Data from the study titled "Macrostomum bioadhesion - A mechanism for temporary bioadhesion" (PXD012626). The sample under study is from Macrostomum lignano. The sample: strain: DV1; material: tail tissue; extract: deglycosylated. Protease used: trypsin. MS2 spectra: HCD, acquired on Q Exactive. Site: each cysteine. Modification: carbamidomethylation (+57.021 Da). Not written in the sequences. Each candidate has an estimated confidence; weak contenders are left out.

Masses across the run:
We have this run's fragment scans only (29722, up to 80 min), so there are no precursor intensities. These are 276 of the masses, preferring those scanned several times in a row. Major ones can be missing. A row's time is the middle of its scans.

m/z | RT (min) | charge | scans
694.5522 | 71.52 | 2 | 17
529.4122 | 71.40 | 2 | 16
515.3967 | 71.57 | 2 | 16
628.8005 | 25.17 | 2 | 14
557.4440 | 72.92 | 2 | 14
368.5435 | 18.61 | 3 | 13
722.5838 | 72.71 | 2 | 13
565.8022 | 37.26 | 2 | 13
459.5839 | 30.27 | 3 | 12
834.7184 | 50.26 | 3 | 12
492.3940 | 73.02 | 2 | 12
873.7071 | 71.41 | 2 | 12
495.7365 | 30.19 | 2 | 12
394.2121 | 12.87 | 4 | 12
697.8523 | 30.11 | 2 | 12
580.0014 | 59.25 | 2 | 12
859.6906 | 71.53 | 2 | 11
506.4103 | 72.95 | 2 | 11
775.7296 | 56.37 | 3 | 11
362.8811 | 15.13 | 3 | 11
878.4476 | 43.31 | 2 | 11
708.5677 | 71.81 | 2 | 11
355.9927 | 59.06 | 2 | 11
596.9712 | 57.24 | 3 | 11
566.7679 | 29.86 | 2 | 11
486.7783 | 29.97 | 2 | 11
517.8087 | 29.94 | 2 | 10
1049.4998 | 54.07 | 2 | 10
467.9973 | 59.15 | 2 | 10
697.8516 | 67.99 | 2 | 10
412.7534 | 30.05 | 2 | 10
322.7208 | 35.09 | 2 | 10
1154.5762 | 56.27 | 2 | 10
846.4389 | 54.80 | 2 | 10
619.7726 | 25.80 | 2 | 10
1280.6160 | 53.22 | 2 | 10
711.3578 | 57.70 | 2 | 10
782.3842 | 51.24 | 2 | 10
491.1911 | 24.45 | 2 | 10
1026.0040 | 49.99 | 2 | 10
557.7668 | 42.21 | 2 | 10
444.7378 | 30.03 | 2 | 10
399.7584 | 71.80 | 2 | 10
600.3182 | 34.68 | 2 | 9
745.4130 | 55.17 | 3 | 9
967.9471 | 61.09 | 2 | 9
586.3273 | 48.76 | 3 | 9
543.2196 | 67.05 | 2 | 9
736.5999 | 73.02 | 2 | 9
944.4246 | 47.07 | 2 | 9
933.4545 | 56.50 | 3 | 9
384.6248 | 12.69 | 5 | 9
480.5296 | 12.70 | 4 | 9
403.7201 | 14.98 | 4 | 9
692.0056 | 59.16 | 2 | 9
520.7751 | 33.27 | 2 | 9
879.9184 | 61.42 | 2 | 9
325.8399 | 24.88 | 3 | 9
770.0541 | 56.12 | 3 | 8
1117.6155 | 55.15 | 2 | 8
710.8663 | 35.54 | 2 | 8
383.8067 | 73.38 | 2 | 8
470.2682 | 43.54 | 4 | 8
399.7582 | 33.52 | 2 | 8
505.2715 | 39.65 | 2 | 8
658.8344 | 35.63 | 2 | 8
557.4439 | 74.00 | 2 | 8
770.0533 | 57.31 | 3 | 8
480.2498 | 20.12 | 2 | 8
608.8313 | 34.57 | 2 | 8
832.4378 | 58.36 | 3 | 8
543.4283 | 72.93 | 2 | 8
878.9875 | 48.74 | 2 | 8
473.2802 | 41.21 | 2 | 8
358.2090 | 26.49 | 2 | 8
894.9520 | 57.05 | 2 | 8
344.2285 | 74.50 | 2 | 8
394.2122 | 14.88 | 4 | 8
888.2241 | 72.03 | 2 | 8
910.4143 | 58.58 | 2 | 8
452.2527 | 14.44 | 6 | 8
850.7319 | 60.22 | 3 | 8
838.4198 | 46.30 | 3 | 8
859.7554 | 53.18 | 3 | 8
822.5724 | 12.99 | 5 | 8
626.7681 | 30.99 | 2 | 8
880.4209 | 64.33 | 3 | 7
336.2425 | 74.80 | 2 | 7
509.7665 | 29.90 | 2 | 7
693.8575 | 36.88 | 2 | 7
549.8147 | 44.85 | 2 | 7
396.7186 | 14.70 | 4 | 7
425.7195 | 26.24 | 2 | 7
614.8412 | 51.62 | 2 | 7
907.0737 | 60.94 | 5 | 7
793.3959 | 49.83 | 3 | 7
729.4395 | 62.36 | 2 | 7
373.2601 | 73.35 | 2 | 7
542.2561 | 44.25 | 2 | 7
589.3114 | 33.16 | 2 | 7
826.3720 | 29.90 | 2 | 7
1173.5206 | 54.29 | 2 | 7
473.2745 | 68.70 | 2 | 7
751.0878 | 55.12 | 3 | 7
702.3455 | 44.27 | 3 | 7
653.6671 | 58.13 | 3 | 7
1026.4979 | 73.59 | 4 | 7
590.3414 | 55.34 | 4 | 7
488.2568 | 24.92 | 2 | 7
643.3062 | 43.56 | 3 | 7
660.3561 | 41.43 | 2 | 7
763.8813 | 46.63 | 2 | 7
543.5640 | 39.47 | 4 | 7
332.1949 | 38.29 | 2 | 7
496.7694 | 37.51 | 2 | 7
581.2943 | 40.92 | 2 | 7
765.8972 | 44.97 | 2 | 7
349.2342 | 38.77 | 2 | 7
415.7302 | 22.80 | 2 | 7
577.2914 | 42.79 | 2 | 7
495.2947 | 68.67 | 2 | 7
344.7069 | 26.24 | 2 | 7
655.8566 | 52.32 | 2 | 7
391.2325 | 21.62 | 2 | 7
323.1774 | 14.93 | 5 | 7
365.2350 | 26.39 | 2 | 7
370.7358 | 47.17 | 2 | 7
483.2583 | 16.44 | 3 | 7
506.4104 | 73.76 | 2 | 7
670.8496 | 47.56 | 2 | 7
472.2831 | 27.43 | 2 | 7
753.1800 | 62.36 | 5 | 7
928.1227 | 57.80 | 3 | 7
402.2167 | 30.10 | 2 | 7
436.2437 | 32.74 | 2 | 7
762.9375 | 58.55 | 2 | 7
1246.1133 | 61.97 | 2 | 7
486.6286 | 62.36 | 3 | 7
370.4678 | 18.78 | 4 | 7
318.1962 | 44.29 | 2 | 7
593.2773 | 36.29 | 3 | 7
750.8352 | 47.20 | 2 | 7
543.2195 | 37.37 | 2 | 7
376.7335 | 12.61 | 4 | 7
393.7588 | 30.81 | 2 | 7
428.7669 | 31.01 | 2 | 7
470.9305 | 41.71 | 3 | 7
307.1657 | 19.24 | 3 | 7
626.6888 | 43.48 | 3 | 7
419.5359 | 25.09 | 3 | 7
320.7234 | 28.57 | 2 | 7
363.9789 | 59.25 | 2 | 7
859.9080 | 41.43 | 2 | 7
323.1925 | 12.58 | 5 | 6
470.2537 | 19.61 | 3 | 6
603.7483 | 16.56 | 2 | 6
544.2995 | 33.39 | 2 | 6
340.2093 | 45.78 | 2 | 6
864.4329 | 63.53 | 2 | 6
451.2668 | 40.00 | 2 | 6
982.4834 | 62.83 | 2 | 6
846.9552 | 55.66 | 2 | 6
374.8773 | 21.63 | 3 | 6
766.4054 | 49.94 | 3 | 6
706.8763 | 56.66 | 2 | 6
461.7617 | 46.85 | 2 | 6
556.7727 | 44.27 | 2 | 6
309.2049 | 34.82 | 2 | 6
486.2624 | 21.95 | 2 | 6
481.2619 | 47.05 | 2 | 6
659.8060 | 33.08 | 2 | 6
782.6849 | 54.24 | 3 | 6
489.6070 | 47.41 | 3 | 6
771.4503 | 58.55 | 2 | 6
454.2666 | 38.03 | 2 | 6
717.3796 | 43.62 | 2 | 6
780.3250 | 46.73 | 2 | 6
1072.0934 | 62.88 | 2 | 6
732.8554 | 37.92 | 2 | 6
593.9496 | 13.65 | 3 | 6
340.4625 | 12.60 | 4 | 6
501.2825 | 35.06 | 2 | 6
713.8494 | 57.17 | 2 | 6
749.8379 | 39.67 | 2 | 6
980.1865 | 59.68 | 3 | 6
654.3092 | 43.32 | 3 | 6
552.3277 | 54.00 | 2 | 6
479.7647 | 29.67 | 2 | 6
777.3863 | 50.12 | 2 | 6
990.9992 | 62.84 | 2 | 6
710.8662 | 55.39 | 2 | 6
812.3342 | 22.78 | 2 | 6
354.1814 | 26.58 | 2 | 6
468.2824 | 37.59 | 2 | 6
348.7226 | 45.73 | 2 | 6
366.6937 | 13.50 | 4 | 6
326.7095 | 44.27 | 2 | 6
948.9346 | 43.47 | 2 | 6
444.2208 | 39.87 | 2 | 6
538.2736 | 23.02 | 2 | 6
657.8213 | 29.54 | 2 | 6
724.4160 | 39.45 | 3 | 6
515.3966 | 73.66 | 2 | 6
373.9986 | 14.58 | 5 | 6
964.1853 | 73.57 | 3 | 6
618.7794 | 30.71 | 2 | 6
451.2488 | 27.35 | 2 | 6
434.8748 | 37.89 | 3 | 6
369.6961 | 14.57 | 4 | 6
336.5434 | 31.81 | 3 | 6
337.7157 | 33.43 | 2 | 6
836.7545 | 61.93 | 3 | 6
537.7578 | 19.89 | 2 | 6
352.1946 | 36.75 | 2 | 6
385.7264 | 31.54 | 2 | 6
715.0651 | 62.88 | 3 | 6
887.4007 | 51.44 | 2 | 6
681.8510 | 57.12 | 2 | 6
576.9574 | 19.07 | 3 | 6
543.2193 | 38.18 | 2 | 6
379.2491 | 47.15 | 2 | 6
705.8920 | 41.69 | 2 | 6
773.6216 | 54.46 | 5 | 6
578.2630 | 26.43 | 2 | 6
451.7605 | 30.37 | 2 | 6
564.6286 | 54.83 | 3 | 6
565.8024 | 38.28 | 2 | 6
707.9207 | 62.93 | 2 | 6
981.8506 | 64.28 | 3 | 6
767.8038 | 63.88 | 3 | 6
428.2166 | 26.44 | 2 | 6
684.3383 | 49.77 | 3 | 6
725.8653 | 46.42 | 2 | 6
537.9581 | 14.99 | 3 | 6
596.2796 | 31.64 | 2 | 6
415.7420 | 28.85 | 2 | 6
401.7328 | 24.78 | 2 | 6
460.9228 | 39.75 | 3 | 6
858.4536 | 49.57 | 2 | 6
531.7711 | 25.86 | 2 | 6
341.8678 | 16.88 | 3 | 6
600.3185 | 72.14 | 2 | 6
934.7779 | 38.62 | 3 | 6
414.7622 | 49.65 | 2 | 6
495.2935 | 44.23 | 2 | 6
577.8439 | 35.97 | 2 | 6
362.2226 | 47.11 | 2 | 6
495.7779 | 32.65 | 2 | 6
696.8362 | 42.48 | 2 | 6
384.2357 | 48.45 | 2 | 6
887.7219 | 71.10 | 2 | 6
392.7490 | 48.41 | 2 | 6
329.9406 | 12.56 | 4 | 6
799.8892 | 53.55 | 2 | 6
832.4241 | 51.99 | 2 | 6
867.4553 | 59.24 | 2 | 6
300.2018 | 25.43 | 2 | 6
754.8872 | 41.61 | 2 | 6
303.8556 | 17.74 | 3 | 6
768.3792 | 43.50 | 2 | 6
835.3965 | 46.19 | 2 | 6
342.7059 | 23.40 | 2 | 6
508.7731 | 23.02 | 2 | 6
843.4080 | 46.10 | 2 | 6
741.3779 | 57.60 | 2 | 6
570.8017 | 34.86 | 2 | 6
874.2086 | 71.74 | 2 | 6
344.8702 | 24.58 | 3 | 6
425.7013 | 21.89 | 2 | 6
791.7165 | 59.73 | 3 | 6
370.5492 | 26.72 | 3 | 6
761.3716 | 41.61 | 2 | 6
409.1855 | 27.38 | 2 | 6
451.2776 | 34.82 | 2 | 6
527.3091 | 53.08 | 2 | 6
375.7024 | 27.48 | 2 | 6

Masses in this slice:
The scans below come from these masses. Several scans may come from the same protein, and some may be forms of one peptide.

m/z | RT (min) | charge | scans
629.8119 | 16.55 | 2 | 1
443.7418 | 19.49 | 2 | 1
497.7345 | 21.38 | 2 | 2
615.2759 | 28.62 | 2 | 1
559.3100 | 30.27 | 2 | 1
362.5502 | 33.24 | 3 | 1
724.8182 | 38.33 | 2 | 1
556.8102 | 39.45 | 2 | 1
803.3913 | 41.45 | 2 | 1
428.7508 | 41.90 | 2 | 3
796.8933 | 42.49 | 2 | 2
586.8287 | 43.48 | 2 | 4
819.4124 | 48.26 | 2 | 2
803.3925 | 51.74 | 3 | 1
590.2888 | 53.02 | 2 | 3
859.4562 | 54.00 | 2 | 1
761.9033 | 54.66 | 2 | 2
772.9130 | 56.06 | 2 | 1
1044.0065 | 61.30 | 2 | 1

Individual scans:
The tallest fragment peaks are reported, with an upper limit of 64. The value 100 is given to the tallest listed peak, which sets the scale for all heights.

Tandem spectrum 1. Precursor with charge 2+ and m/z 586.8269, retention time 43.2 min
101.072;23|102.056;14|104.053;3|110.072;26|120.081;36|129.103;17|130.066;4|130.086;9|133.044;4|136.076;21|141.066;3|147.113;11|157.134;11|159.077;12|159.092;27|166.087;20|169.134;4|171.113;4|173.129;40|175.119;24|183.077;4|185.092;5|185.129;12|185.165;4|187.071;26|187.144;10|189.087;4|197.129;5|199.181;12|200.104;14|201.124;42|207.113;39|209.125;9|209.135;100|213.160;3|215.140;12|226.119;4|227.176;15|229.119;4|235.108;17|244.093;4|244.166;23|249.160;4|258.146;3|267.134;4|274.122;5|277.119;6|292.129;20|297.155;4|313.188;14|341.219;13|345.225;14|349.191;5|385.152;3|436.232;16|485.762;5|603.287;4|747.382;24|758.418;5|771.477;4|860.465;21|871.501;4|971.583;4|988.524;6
Top candidate: IAQLCLEGLR, probability 90%
Fragment ions:
175.119: y1+
747.382: y6+
101.072: imm Q
860.465: y7+
345.225: y3+
102.056: imm E
313.188: b3+
185.129: b2+
157.134: a2+
988.524: y8+
485.762: y8-H2O++
133.044: imm C(cam)

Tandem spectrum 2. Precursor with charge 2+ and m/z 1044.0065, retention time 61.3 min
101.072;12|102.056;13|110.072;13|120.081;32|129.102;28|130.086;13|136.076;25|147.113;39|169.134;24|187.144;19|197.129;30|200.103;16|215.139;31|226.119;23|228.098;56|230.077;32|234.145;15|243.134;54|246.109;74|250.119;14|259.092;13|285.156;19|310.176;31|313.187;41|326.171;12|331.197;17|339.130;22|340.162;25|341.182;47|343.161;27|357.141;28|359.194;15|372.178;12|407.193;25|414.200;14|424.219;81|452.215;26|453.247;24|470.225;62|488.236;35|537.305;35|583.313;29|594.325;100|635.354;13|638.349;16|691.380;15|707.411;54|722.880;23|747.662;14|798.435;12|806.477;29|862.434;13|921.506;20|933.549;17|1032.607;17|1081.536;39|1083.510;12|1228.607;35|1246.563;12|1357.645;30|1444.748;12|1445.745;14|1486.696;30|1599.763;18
Top candidate: SGTIELEEFCDVLGLNYK, probability 99%
Fragment ions:
594.325: y5+
424.219: y3+
246.109: b3+
470.225: b5-H2O+
228.098: b3-H2O+
243.134: int(IE)
707.411: y6+
341.182: b4-H2O+
147.113: y1+
1081.536: y9+
537.305: y4+
488.236: b5+
1228.607: y10+
120.081: imm F
310.176: y2+
215.139: int(TI)
1357.645: y11+
197.129: int(TI-H2O)
1486.696: y12+
806.477: y7+
583.313: b6-H2O+
129.102: y1-H2O+
136.076: imm Y
407.193: y3-NH3+
921.506: y8+
285.156: int(GLN)
187.144: int(TI-CO)
1599.763: y13+
331.197: a4+
359.194: b4+
102.056: imm E
259.092: int(EE)
130.086: y1-NH3+
372.178: int(ELE)

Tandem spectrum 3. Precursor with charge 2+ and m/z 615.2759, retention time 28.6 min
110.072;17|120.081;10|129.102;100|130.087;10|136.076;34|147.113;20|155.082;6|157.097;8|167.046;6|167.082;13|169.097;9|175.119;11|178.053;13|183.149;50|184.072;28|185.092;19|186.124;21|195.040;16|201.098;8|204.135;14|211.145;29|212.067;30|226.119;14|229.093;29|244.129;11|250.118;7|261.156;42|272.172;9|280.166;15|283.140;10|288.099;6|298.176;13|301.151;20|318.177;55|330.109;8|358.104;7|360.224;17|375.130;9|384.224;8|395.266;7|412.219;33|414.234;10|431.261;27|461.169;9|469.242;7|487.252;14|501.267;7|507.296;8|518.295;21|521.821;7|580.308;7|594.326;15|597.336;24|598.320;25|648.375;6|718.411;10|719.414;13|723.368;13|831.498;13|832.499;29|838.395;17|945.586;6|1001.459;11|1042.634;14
Top candidate: NNYDESFVNK, probability 99%
Fragment ions:
129.102: y1-H2O+
261.156: y2+
136.076: imm Y
212.067: b2-NH3+
229.093: b2+
147.113: y1+
838.395: y7+
360.224: y3+
594.326: y5+
723.368: y6+
1001.459: y8+
244.129: y2-NH3+
130.087: y1-NH3+
120.081: imm F
375.130: b3-NH3+
201.098: a2+
507.296: y4+

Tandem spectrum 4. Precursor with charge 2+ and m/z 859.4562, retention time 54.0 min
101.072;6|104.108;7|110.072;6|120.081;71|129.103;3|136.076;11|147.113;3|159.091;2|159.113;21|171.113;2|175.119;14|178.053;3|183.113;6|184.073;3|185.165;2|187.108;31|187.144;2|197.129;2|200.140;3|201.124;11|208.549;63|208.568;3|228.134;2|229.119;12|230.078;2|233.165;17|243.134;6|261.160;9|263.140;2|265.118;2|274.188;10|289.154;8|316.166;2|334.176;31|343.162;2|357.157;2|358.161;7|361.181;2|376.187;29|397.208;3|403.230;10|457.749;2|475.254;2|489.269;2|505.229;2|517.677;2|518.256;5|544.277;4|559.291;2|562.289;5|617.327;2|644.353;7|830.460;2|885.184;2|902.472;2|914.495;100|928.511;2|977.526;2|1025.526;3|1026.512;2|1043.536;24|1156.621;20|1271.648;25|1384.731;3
Top candidate: SVFIDLEPTVVDEVR, probability 99%
Fragment ions:
914.495: y8+
120.081: imm F
334.176: b3+
187.108: b2+
376.187: int(FID)
1271.648: y11+
1043.536: y9+
159.113: a2+
1156.621: y10+
233.165: int(FI-CO)
175.119: y1+
229.119: int(ID)
201.124: int(TV)
403.230: y3+
274.188: y2+
261.160: int(FI)
358.161: int(DLE)
243.134: int(LE)
183.113: int(TV-H2O)
518.256: y4+
562.289: b5+
544.277: b5-H2O+
1025.526: y9-H2O+
1384.731: y12+
617.327: y5+
316.166: b3-H2O+
475.254: int(VFID)
1026.512: y9-NH3+
457.749: y8++
489.269: int(FIDL)

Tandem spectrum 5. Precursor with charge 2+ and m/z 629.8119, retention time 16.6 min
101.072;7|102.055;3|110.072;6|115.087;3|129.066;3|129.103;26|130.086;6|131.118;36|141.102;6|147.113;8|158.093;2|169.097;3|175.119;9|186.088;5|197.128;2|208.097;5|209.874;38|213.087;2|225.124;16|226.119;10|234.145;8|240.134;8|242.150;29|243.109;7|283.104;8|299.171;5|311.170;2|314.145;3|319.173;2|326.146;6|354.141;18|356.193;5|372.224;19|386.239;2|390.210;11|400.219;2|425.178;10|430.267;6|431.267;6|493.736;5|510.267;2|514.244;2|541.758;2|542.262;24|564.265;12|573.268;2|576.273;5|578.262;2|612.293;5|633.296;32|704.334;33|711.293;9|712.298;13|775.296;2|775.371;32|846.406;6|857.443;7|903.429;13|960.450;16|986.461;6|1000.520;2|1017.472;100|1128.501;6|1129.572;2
Top candidate: LQGGGAAAGGEAGSR, probability 99%
Fragment ions:
1017.472: y13+
704.334: y8+
633.296: y7+
775.371: y9+
242.150: b2+
960.450: y12+
225.124: b2-NH3+
903.429: y11+
564.265: y14-H2O++
390.210: y4+
175.119: y1+
243.109: int(QGG)
101.072: imm Q
1128.501: y14-NH3+
846.406: y10+
576.273: y6+
299.171: b3+
186.088: int(QG)
356.193: b4+
129.066: int(GA)
102.055: imm E
319.173: y3+
573.268: y14++
158.093: y1-NH3+

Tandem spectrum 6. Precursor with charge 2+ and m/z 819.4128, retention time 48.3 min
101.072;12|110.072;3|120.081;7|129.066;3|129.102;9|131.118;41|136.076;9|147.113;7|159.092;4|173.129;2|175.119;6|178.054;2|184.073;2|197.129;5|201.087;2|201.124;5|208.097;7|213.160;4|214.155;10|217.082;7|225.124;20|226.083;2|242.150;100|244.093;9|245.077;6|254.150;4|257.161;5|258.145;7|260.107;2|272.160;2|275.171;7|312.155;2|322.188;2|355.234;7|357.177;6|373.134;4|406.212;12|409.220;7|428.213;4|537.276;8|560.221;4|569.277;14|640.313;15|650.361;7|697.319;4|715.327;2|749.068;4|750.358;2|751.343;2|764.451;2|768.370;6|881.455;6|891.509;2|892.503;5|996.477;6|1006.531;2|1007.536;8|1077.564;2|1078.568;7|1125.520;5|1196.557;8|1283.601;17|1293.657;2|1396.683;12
Top candidate: LQISAEDLQAYMQK, probability 99%
Fragment ions:
242.150: b2+
225.124: b2-NH3+
1283.601: y11+
640.313: y5+
569.277: y4+
101.072: imm Q
1396.683: y12+
406.212: y3+
214.155: a2+
129.102: y1-H2O+
136.076: imm Y
1196.557: y10+
258.145: y2-NH3+
355.234: b3+
147.113: y1+
275.171: y2+
217.082: int(ED-CO)
245.077: int(ED)
881.455: y7+
996.477: y8+
768.370: y6+
357.177: int(DLQ)
1125.520: y9+
201.124: int(IS)
257.161: y2-H2O+
428.213: int(DLQA)
254.150: int(ISA-H2O)
272.160: int(ISA)
751.343: y6-NH3+
260.107: int(MQ)
201.087: int(AE)
173.129: int(IS-CO)

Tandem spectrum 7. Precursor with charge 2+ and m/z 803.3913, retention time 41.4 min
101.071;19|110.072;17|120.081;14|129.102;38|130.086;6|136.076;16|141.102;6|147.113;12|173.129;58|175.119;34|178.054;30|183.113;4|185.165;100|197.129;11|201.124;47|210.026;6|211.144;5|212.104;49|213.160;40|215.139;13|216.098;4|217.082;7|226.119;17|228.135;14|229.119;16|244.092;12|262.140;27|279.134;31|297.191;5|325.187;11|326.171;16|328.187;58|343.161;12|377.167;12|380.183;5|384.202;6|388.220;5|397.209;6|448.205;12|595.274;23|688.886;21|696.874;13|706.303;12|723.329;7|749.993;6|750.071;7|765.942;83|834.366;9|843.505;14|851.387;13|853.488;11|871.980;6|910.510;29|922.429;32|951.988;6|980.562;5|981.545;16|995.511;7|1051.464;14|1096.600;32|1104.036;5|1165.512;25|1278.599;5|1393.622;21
Top candidate: LVDLNEAQQFADDK, probability 99%
Fragment ions:
185.165: a2+
328.187: b3+
213.160: b2+
129.102: y1-H2O+
922.429: y8+
262.140: y2+
1165.512: y10+
595.274: y5+
1393.622: y12+
101.071: imm Q
120.081: imm F
1051.464: y9+
851.387: y7+
343.161: int(DLN)
706.303: y6-NH3+
147.113: y1+
377.167: y3+
448.205: y4+
834.366: y7-NH3+
723.329: y6+
130.086: y1-NH3+
1278.599: y11+

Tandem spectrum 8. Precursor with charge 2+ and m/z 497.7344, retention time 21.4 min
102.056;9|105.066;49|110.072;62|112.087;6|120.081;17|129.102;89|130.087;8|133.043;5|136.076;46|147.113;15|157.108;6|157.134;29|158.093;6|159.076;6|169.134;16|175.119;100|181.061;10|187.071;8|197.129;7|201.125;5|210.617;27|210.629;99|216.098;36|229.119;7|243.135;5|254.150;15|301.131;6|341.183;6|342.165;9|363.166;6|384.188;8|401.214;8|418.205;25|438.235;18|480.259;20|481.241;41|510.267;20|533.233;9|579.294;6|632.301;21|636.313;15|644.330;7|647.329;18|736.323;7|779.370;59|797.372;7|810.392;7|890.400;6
Top candidate: SQFVDNER, probability 98%
Fragment ions:
175.119: y1+
779.370: y6+
216.098: b2+
418.205: y3+
632.301: y5+
120.081: imm F
102.056: imm E
533.233: y4+
363.166: b3+
890.400: y7-NH3+
112.087: imm R-NH3
158.093: y1-NH3+
157.108: y1-H2O+

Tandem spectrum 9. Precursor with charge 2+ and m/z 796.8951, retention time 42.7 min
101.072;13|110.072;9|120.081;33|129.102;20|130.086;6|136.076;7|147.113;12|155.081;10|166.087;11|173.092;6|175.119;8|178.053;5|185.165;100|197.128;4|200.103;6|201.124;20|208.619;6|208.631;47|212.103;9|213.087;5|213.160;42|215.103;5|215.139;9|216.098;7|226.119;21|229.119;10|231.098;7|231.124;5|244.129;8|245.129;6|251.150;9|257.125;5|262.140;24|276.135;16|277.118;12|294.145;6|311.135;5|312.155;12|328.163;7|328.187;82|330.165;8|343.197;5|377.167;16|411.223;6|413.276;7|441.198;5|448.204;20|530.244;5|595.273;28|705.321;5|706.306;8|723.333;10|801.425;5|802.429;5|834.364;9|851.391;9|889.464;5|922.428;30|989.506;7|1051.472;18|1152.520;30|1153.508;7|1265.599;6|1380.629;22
Top candidate: LVDLTEAQQFADDK, probability 99%
Fragment ions:
185.165: a2+
328.187: b3+
213.160: b2+
120.081: imm F
922.428: y8+
1152.520: y10+
595.273: y5+
262.140: y2+
1380.629: y12+
129.102: y1-H2O+
448.204: y4+
201.124: int(DL-CO)
1051.472: y9+
377.167: y3+
276.135: int(QF)
101.072: imm Q
312.155: int(DLT-H2O)
147.113: y1+
229.119: int(DL)
723.333: y6+
215.139: int(LT)
834.364: y7-NH3+
851.391: y7+
330.165: int(DLT)
706.306: y6-NH3+
244.129: y2-H2O+
231.098: int(TE)
328.163: int(AQQ)
200.103: int(AQ)
1265.599: y11+
130.086: y1-NH3+
257.125: int(QQ)
215.103: int(VD)
705.321: y6-H2O+
213.087: int(TE-H2O)
197.128: int(LT-H2O)

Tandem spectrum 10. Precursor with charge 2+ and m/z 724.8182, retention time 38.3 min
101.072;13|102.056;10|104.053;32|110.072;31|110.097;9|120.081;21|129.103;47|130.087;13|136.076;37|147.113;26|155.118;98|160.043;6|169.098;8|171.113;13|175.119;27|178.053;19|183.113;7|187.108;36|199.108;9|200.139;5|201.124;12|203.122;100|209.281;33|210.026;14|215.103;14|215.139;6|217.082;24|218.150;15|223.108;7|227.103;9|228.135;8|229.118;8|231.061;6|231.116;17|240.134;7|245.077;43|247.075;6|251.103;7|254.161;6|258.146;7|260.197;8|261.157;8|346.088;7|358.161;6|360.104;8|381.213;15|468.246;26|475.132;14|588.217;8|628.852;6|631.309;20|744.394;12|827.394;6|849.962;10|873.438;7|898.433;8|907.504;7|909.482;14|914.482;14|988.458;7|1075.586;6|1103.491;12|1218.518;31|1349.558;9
Top candidate: VMDDDELYSYAK, probability 99%
Fragment ions:
203.122: a2+
129.103: y1-H2O+
136.076: imm Y
104.053: imm M
1218.518: y10+
468.246: y4+
147.113: y1+
631.309: y5+
231.116: b2+
218.150: y2+
381.213: y3+
475.132: int(DDDE)
130.087: y1-NH3+
201.124: y2-NH3+
1103.491: y9+
744.394: y6+
102.056: imm E
1349.558: y11+
360.104: int(DDE)
873.438: y7+
988.458: y8+
346.088: int(DDD)
358.161: int(DEL)
200.139: y2-H2O+

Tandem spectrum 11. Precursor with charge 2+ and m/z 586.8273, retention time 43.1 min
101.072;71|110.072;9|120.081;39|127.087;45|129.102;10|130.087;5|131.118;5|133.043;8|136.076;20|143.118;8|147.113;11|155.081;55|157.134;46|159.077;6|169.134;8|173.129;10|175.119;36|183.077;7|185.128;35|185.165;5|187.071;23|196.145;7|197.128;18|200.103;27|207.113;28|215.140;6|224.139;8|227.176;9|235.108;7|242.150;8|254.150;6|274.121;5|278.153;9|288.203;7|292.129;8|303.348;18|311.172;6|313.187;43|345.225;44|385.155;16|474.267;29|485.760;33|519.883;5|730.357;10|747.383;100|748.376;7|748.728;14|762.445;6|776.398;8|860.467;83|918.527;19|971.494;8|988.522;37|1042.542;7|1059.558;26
Same precursor as scan 1 and at about the same time. Shared peaks include that scan's b2+, b3+, y1+, y3+, y6+, y7+ and y8+.
Top candidate: IAQLCLEGLR, probability 99%
Fragment ions:
747.383: y6+
860.467: y7+
101.072: imm Q
157.134: a2+
345.225: y3+
313.187: b3+
988.522: y8+
175.119: y1+
185.128: b2+
485.760: y8-H2O++
474.267: y4+
200.103: int(AQ)
1059.558: y9+
187.071: int(EG)
730.357: y6-NH3+
971.494: y8-NH3+
133.043: imm C(cam)
242.150: int(QL)
1042.542: y9-NH3+
288.203: y2+
159.077: int(EG-CO)
274.121: int(LC)

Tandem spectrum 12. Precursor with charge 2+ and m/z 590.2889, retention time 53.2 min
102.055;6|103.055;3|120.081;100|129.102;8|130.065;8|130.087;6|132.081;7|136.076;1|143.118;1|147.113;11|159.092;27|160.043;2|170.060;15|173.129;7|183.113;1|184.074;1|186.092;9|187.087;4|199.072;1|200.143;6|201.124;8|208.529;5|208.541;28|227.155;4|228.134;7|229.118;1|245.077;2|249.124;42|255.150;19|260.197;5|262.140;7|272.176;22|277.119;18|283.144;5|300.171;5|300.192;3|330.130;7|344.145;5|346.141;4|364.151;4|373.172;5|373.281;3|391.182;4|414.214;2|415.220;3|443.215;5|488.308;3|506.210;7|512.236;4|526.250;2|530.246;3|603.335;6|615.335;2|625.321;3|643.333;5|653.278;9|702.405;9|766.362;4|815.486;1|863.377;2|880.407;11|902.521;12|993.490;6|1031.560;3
Top candidate: WLNLFDEDK, probability 99%
Fragment ions:
120.081: imm F
159.092: imm W
272.176: a2+
880.407: y7+
147.113: y1+
653.278: y5+
129.102: y1-H2O+
262.140: y2+
228.134: int(LN)
506.210: y4+
993.490: y8+
130.087: y1-NH3+
102.055: imm E
300.171: b2+
373.172: y3-H2O+
766.362: y6+
391.182: y3+
414.214: b3+
245.077: int(DE)
863.377: y7-NH3+
Looks chimeric with: FESLVDDLIK (2+, m/z 589.82): y2+ 260.197, b2+ 277.119, b3+ 364.151, y3+ 373.281, y4+ 488.308, y5+ 603.335, y6+ 702.405, y7+ 815.486, y8+ 902.521, y9+ 1031.560

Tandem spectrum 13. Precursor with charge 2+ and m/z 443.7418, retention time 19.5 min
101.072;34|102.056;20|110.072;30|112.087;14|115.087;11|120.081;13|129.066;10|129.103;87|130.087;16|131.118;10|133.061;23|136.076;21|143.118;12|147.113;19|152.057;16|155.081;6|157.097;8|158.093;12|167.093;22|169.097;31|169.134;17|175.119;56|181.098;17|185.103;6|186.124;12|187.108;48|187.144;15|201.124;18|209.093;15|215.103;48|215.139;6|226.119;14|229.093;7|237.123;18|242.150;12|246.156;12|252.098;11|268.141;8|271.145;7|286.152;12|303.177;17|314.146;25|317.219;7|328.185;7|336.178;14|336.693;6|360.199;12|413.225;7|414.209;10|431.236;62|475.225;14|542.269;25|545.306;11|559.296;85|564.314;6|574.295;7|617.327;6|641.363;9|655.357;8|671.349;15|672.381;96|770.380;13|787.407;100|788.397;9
Top candidate: VDLQQQR, probability 99%
Fragment ions:
787.407: y6+
672.381: y5+
559.296: y4+
431.236: y3+
175.119: y1+
187.108: a2+
215.103: b2+
101.072: imm Q
542.269: y4-NH3+
303.177: y2+
112.087: imm R-NH3
770.380: y6-NH3+
158.093: y1-NH3+
242.150: int(LQ)
286.152: y2-NH3+
414.209: y3-NH3+
655.357: y5-NH3+
328.185: b3+
413.225: y3-H2O+
336.693: y5++

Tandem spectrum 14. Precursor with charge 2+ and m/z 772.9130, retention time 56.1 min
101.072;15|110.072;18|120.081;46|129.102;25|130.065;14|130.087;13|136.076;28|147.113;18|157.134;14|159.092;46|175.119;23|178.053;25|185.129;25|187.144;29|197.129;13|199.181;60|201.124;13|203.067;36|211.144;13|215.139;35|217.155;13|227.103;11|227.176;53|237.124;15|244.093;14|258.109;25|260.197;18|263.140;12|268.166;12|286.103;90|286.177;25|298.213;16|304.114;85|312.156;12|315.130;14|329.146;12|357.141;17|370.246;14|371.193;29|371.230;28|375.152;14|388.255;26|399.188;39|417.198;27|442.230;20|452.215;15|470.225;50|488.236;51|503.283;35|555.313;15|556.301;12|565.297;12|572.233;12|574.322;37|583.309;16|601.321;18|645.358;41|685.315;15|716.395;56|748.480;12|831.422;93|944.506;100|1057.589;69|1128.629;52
Top candidate: SDTLALLDAAADQLK, probability 99%
Fragment ions:
944.506: y9+
831.422: y8+
286.103: b3-H2O+
304.114: b3+
1057.589: y10+
199.181: int(LL-CO)
716.395: y7+
227.176: int(LL)
1128.629: y11+
488.236: b5+
470.225: b5-H2O+
645.358: y6+
399.188: b4-H2O+
574.322: y5+
203.067: b2+
215.139: int(TL)
503.283: y4+
371.193: int(LDAA)
187.144: int(TL-CO)
371.230: y3-NH3+
417.198: b4+
388.255: y3+
185.129: int(LA)
129.102: y1-H2O+
286.177: int(TLA)
258.109: int(DAA)
601.321: b6+
147.113: y1+
260.197: y2+
583.309: b6-H2O+
298.213: int(LAL)
101.072: imm Q
244.093: int(DQ)
157.134: int(LA-CO)
315.130: int(ADQ)
370.246: y3-H2O+
197.129: int(TL-H2O)
130.087: y1-NH3+
268.166: int(TLA-H2O)
329.146: int(DAAA)

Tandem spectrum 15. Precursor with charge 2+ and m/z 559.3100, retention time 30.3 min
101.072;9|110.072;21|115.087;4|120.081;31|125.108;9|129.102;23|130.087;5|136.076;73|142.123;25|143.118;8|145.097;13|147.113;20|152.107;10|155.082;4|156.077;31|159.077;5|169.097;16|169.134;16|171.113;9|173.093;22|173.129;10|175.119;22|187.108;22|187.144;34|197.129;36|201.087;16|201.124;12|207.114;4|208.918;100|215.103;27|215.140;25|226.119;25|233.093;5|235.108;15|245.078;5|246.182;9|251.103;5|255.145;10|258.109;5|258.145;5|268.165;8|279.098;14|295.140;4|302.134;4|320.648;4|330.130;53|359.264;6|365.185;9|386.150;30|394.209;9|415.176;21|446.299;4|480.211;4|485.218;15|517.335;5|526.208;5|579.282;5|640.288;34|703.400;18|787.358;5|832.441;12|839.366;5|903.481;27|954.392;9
Top candidate: LTAEGEASLVK, probability 99%
Fragment ions:
197.129: b2-H2O+
187.144: a2+
903.481: y9+
215.140: b2+
129.102: y1-H2O+
147.113: y1+
703.400: y7+
832.441: y8+
246.182: y2+
268.165: b3-H2O+
359.264: y3+
130.087: y1-NH3+
517.335: y5+
446.299: y4+

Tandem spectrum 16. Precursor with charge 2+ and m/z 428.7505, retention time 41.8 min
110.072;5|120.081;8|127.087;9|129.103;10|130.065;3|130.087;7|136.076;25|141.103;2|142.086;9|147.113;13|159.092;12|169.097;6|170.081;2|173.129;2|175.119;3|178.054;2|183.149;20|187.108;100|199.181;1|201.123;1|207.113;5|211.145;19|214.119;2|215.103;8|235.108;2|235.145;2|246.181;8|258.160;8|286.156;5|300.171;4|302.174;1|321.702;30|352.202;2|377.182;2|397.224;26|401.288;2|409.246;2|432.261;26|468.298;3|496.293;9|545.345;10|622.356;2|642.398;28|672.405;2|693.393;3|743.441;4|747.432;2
Top candidate: DVPIWVK, probability 98%
Fragment ions:
187.108: a2+
321.702: y5++
642.398: y5+
432.261: y3+
397.224: int(PIW)
183.149: int(PI-CO)
211.145: int(PI)
147.113: y1+
159.092: imm W
545.345: y4+
129.103: y1-H2O+
496.293: int(VPIW)
246.181: y2+
215.103: b2+
258.160: int(WV-CO)
130.087: y1-NH3+
286.156: int(WV)
300.171: int(IW)

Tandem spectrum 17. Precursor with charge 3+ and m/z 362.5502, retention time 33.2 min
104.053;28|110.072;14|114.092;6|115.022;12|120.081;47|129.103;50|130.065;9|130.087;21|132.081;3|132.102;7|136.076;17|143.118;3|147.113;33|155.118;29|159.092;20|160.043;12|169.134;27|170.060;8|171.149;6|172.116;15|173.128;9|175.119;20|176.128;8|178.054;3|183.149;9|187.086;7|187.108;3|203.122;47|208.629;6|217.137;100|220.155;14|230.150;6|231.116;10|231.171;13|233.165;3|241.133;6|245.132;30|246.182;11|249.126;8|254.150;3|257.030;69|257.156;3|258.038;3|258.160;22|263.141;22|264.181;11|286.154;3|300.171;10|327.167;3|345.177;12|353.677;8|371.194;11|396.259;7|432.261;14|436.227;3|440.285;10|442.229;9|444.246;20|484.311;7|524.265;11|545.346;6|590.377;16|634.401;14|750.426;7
Against scan 16, the neutral mass is about 229.14 Da heavier. Shared peaks include scan 16's y1+, y2+, y3+ and y4+. Shifted by that mass: that scan's b2+ to 444.246 (b4+ here).
Top candidate: TKDVPIWVK, probability 99%
Fragment ions:
129.103: y1-H2O+
147.113: y1+
130.087: y1-NH3+
444.246: b4+
159.092: imm W
432.261: y3+
345.177: b3+
246.182: y2+
230.150: b2+
545.346: y4+
327.167: b3-H2O+

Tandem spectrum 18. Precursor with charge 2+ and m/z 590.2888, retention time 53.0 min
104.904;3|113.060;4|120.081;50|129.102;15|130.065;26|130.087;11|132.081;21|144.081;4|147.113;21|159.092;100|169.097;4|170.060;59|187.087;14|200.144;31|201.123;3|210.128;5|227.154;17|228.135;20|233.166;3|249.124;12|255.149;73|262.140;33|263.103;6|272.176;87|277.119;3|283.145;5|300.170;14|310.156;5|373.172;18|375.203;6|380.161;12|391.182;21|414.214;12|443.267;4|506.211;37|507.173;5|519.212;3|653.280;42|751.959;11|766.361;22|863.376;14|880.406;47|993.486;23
The same precursor as scan 12 and at about the same time. The peaks in common include scan 12's y1+, y2+, y3+, y4+, y5+, y6+, y7+ and y8+.
Top candidate: WLNLFDEDK, probability 99%
Fragment ions:
159.092: imm W
272.176: a2+
120.081: imm F
880.406: y7+
653.280: y5+
506.211: y4+
262.140: y2+
993.486: y8+
766.361: y6+
391.182: y3+
147.113: y1+
228.135: int(LN)
373.172: y3-H2O+
129.102: y1-H2O+
300.170: b2+
863.376: y7-NH3+
414.214: b3+
130.087: y1-NH3+
375.203: int(NLF)
263.103: int(FD)
507.173: int(FDED)

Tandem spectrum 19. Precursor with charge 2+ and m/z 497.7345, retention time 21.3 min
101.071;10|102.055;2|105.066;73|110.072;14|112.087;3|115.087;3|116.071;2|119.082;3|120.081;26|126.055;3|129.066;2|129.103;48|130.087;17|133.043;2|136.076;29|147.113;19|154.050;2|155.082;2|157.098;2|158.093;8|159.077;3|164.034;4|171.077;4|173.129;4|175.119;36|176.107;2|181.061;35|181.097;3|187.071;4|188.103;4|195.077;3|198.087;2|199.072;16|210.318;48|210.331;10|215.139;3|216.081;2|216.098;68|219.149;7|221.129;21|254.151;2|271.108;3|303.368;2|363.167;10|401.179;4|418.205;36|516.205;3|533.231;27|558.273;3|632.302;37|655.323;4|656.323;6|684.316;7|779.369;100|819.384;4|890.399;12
Same precursor as scan 8 and at about the same time. The peaks in common include scan 8's b2+, b3+, y1+, y3+, y4+, y5+ and y6+.
Top candidate: SQFVDNER, probability 99%
Fragment ions:
779.369: y6+
216.098: b2+
632.302: y5+
418.205: y3+
175.119: y1+
533.231: y4+
120.081: imm F
199.072: b2-NH3+
890.399: y7-NH3+
363.167: b3+
101.071: imm Q
158.093: y1-NH3+
188.103: a2+
401.179: y3-NH3+
112.087: imm R-NH3
516.205: y4-NH3+
198.087: b2-H2O+
102.055: imm E

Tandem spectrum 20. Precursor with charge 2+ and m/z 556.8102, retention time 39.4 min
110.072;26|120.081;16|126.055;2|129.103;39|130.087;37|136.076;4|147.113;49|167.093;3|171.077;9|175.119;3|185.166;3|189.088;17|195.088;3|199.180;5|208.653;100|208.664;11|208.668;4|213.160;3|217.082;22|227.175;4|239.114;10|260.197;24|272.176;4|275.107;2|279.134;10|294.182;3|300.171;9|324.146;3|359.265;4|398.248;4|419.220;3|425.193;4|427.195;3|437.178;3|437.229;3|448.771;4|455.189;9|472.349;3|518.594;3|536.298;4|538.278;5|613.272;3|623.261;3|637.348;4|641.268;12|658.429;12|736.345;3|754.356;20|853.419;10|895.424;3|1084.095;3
Top candidate: TDTHWLVLK, probability 99%
Fragment ions:
147.113: y1+
129.103: y1-H2O+
130.087: y1-NH3+
110.072: imm H
260.197: y2+
217.082: b2+
754.356: b6+
189.088: a2+
658.429: y5+
641.268: b5+
239.114: int(TH)
853.419: b7+
300.171: int(WL)
455.189: b4+
538.278: int(THWL)
425.193: int(THW)
398.248: y6++
448.771: y7++
272.176: int(WL-CO)
536.298: int(HWLV)
359.265: y3+
427.195: a4+
613.272: a5+
736.345: b6-H2O+
437.229: int(HWL)
185.166: int(LV-CO)
623.261: b5-H2O+
437.178: b4-H2O+
472.349: y4+
213.160: int(LV)
324.146: int(HW)

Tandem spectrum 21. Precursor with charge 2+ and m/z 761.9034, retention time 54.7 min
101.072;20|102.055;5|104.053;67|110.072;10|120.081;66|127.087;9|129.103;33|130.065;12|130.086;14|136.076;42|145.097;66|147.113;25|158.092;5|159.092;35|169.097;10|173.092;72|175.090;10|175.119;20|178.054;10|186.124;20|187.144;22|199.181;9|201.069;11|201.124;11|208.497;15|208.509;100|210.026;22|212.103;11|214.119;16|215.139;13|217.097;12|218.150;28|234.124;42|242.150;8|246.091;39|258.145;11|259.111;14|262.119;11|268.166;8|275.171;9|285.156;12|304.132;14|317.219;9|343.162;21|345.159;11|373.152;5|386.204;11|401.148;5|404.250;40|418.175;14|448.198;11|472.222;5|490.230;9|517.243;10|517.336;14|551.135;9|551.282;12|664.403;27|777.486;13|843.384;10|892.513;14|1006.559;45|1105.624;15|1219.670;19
Top candidate: TAMNVNDLFLSVAK, probability 99%
Fragment ions:
173.092: b2+
104.053: imm M
145.097: a2+
120.081: imm F
1006.559: y9+
404.250: y4+
246.091: int(MN)
129.103: y1-H2O+
218.150: y2+
664.403: y6+
147.113: y1+
343.162: int(NDL)
186.124: int(NV-CO)
1219.670: y11+
214.119: int(NV)
1105.624: y10+
892.513: y8+
517.336: y5+
304.132: b3+
130.086: y1-NH3+
418.175: b4+
777.486: y7+
201.124: y2-NH3+
258.145: int(SVA)
345.159: int(MNV)
517.243: b5+
317.219: y3+
490.230: int(NDLF)
401.148: b4-NH3+

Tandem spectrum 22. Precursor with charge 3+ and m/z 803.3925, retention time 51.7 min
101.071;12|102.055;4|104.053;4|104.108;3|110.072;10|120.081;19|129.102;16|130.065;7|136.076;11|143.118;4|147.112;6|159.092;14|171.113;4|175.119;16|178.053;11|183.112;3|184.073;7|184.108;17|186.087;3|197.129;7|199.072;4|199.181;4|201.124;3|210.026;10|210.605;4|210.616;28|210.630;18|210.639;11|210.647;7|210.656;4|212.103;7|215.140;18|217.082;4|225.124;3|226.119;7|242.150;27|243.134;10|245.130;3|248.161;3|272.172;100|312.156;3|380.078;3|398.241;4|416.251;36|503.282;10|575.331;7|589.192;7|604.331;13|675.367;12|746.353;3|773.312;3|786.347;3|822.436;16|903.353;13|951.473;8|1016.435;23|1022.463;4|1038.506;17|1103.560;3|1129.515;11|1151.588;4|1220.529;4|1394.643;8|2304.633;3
Top candidate: DKPECSDAILQLSEFATSPATK, probability 99%
Fragment ions:
416.251: y4+
1016.435: b9+
120.081: imm F
1038.506: y10+
129.102: y1-H2O+
822.436: y8+
604.331: y6+
903.353: b8+
101.071: imm Q
675.367: y7+
1129.515: b10+
503.282: y5+
951.473: y9+
589.192: int(PECSD)
226.119: b2-H2O+
147.112: y1+
1151.588: y11+
102.055: imm E
398.241: y4-H2O+
248.161: y2+

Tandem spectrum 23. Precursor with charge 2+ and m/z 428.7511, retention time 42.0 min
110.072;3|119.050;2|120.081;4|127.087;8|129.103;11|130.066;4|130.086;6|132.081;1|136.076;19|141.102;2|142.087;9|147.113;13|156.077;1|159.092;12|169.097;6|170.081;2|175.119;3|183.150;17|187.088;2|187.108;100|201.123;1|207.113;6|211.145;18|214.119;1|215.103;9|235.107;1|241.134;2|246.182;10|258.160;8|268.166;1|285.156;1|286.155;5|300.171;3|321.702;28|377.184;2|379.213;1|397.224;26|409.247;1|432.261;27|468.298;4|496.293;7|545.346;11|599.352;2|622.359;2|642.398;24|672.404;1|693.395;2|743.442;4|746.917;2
The same precursor as scan 16 and at about the same time. Shared peaks include that scan's b2+, y1+, y2+, y3+, y4+, y5+ and y5++.
Top candidate: DVPIWVK, probability 98%
Fragment ions:
187.108: a2+
321.702: y5++
432.261: y3+
397.224: int(PIW)
642.398: y5+
211.145: int(PI)
183.150: int(PI-CO)
147.113: y1+
159.092: imm W
545.346: y4+
129.103: y1-H2O+
246.182: y2+
215.103: b2+
258.160: int(WV-CO)
496.293: int(VPIW)
130.086: y1-NH3+
286.155: int(WV)
300.171: int(IW)

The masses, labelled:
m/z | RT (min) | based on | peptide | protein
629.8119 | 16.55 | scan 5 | LQGGGAAAGGEAGSR | Uncharacterized protein (A0A267H004)
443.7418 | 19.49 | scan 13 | VDLQQQR | Uncharacterized protein (A0A267H004)
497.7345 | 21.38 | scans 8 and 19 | SQFVDNER | Coactosin-like protein (A0A267FP88)
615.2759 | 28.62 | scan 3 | NNYDESFVNK | EF-hand domain-containing protein (A0A1I8HJC6)
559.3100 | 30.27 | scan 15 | LTAEGEASLVK | protein disulfide-isomerase (A0A1I8IQ59)
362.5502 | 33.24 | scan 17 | TKDVPIWVK | EF-hand domain-containing protein (A0A1I8HJC6)
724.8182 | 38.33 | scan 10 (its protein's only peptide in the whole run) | VMDDDELYSYAK | pyridoxal 5'-phosphate synthase (glutamine hydrolyzing) (A0A1I8HAI7) (rests on one peptide)
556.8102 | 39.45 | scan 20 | TDTHWLVLK | Coactosin-like protein (A0A267FP88)
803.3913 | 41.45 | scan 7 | LVDLNEAQQFADDK | Uncharacterized protein (A0A267H004)
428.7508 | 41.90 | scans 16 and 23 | DVPIWVK | EF-hand domain-containing protein (A0A1I8HJC6)
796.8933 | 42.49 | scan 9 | LVDLTEAQQFADDK | a variant or close relative of Uncharacterized protein (A0A267H004)
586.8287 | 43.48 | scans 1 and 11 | IAQLCLEGLR | EF-hand domain-containing protein (A0A1I8HJC6)
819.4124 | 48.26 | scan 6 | LQISAEDLQAYMQK | EF-hand domain-containing protein (A0A1I8HJC6)
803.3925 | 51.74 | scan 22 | DKPECSDAILQLSEFATSPATK | protein disulfide-isomerase (A0A1I8IQ59)
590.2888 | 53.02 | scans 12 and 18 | WLNLFDEDK | EF-hand domain-containing protein (A0A1I8HJC6)
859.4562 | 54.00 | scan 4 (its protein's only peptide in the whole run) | SVFIDLEPTVVDEVR | Tubulin alpha chain (A0A267FTV8) (rests on one peptide)
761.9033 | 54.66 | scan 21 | TAMNVNDLFLSVAK | Uncharacterized protein (A0A267H004)
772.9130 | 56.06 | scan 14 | SDTLALLDAAADQLK | protein disulfide-isomerase (A0A1I8IQ59)
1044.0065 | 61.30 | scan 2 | SGTIELEEFCDVLGLNYK | EF-hand domain-containing protein (A0A1I8HJC6)

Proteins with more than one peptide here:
- Scans 1, 2, 3, 6, 11, 12, 16, 17, 18 and 23: 7 peptides of EF-hand domain-containing protein (A0A1I8HJC6). These scans cover residues 17-67, 101-110 and 115-123 of its 172 residues.
- Scans 5, 7, 9, 13 and 21: 5 peptides of Uncharacterized protein (BOX15_Mlig010303g1, A0A267H004) or of its close relatives.
- Scans 8, 19 and 20: 2 peptides of Coactosin-like protein (BOX15_Mlig007638g1, A0A267FP88). These scans cover residues 21-29 and 50-57 of its 144 residues.
- Scans 14, 15 and 22: 3 peptides of protein disulfide-isomerase (A0A1I8IQ59). These scans cover residues 445-459, 603-613 and 796-817 of its 1381 residues.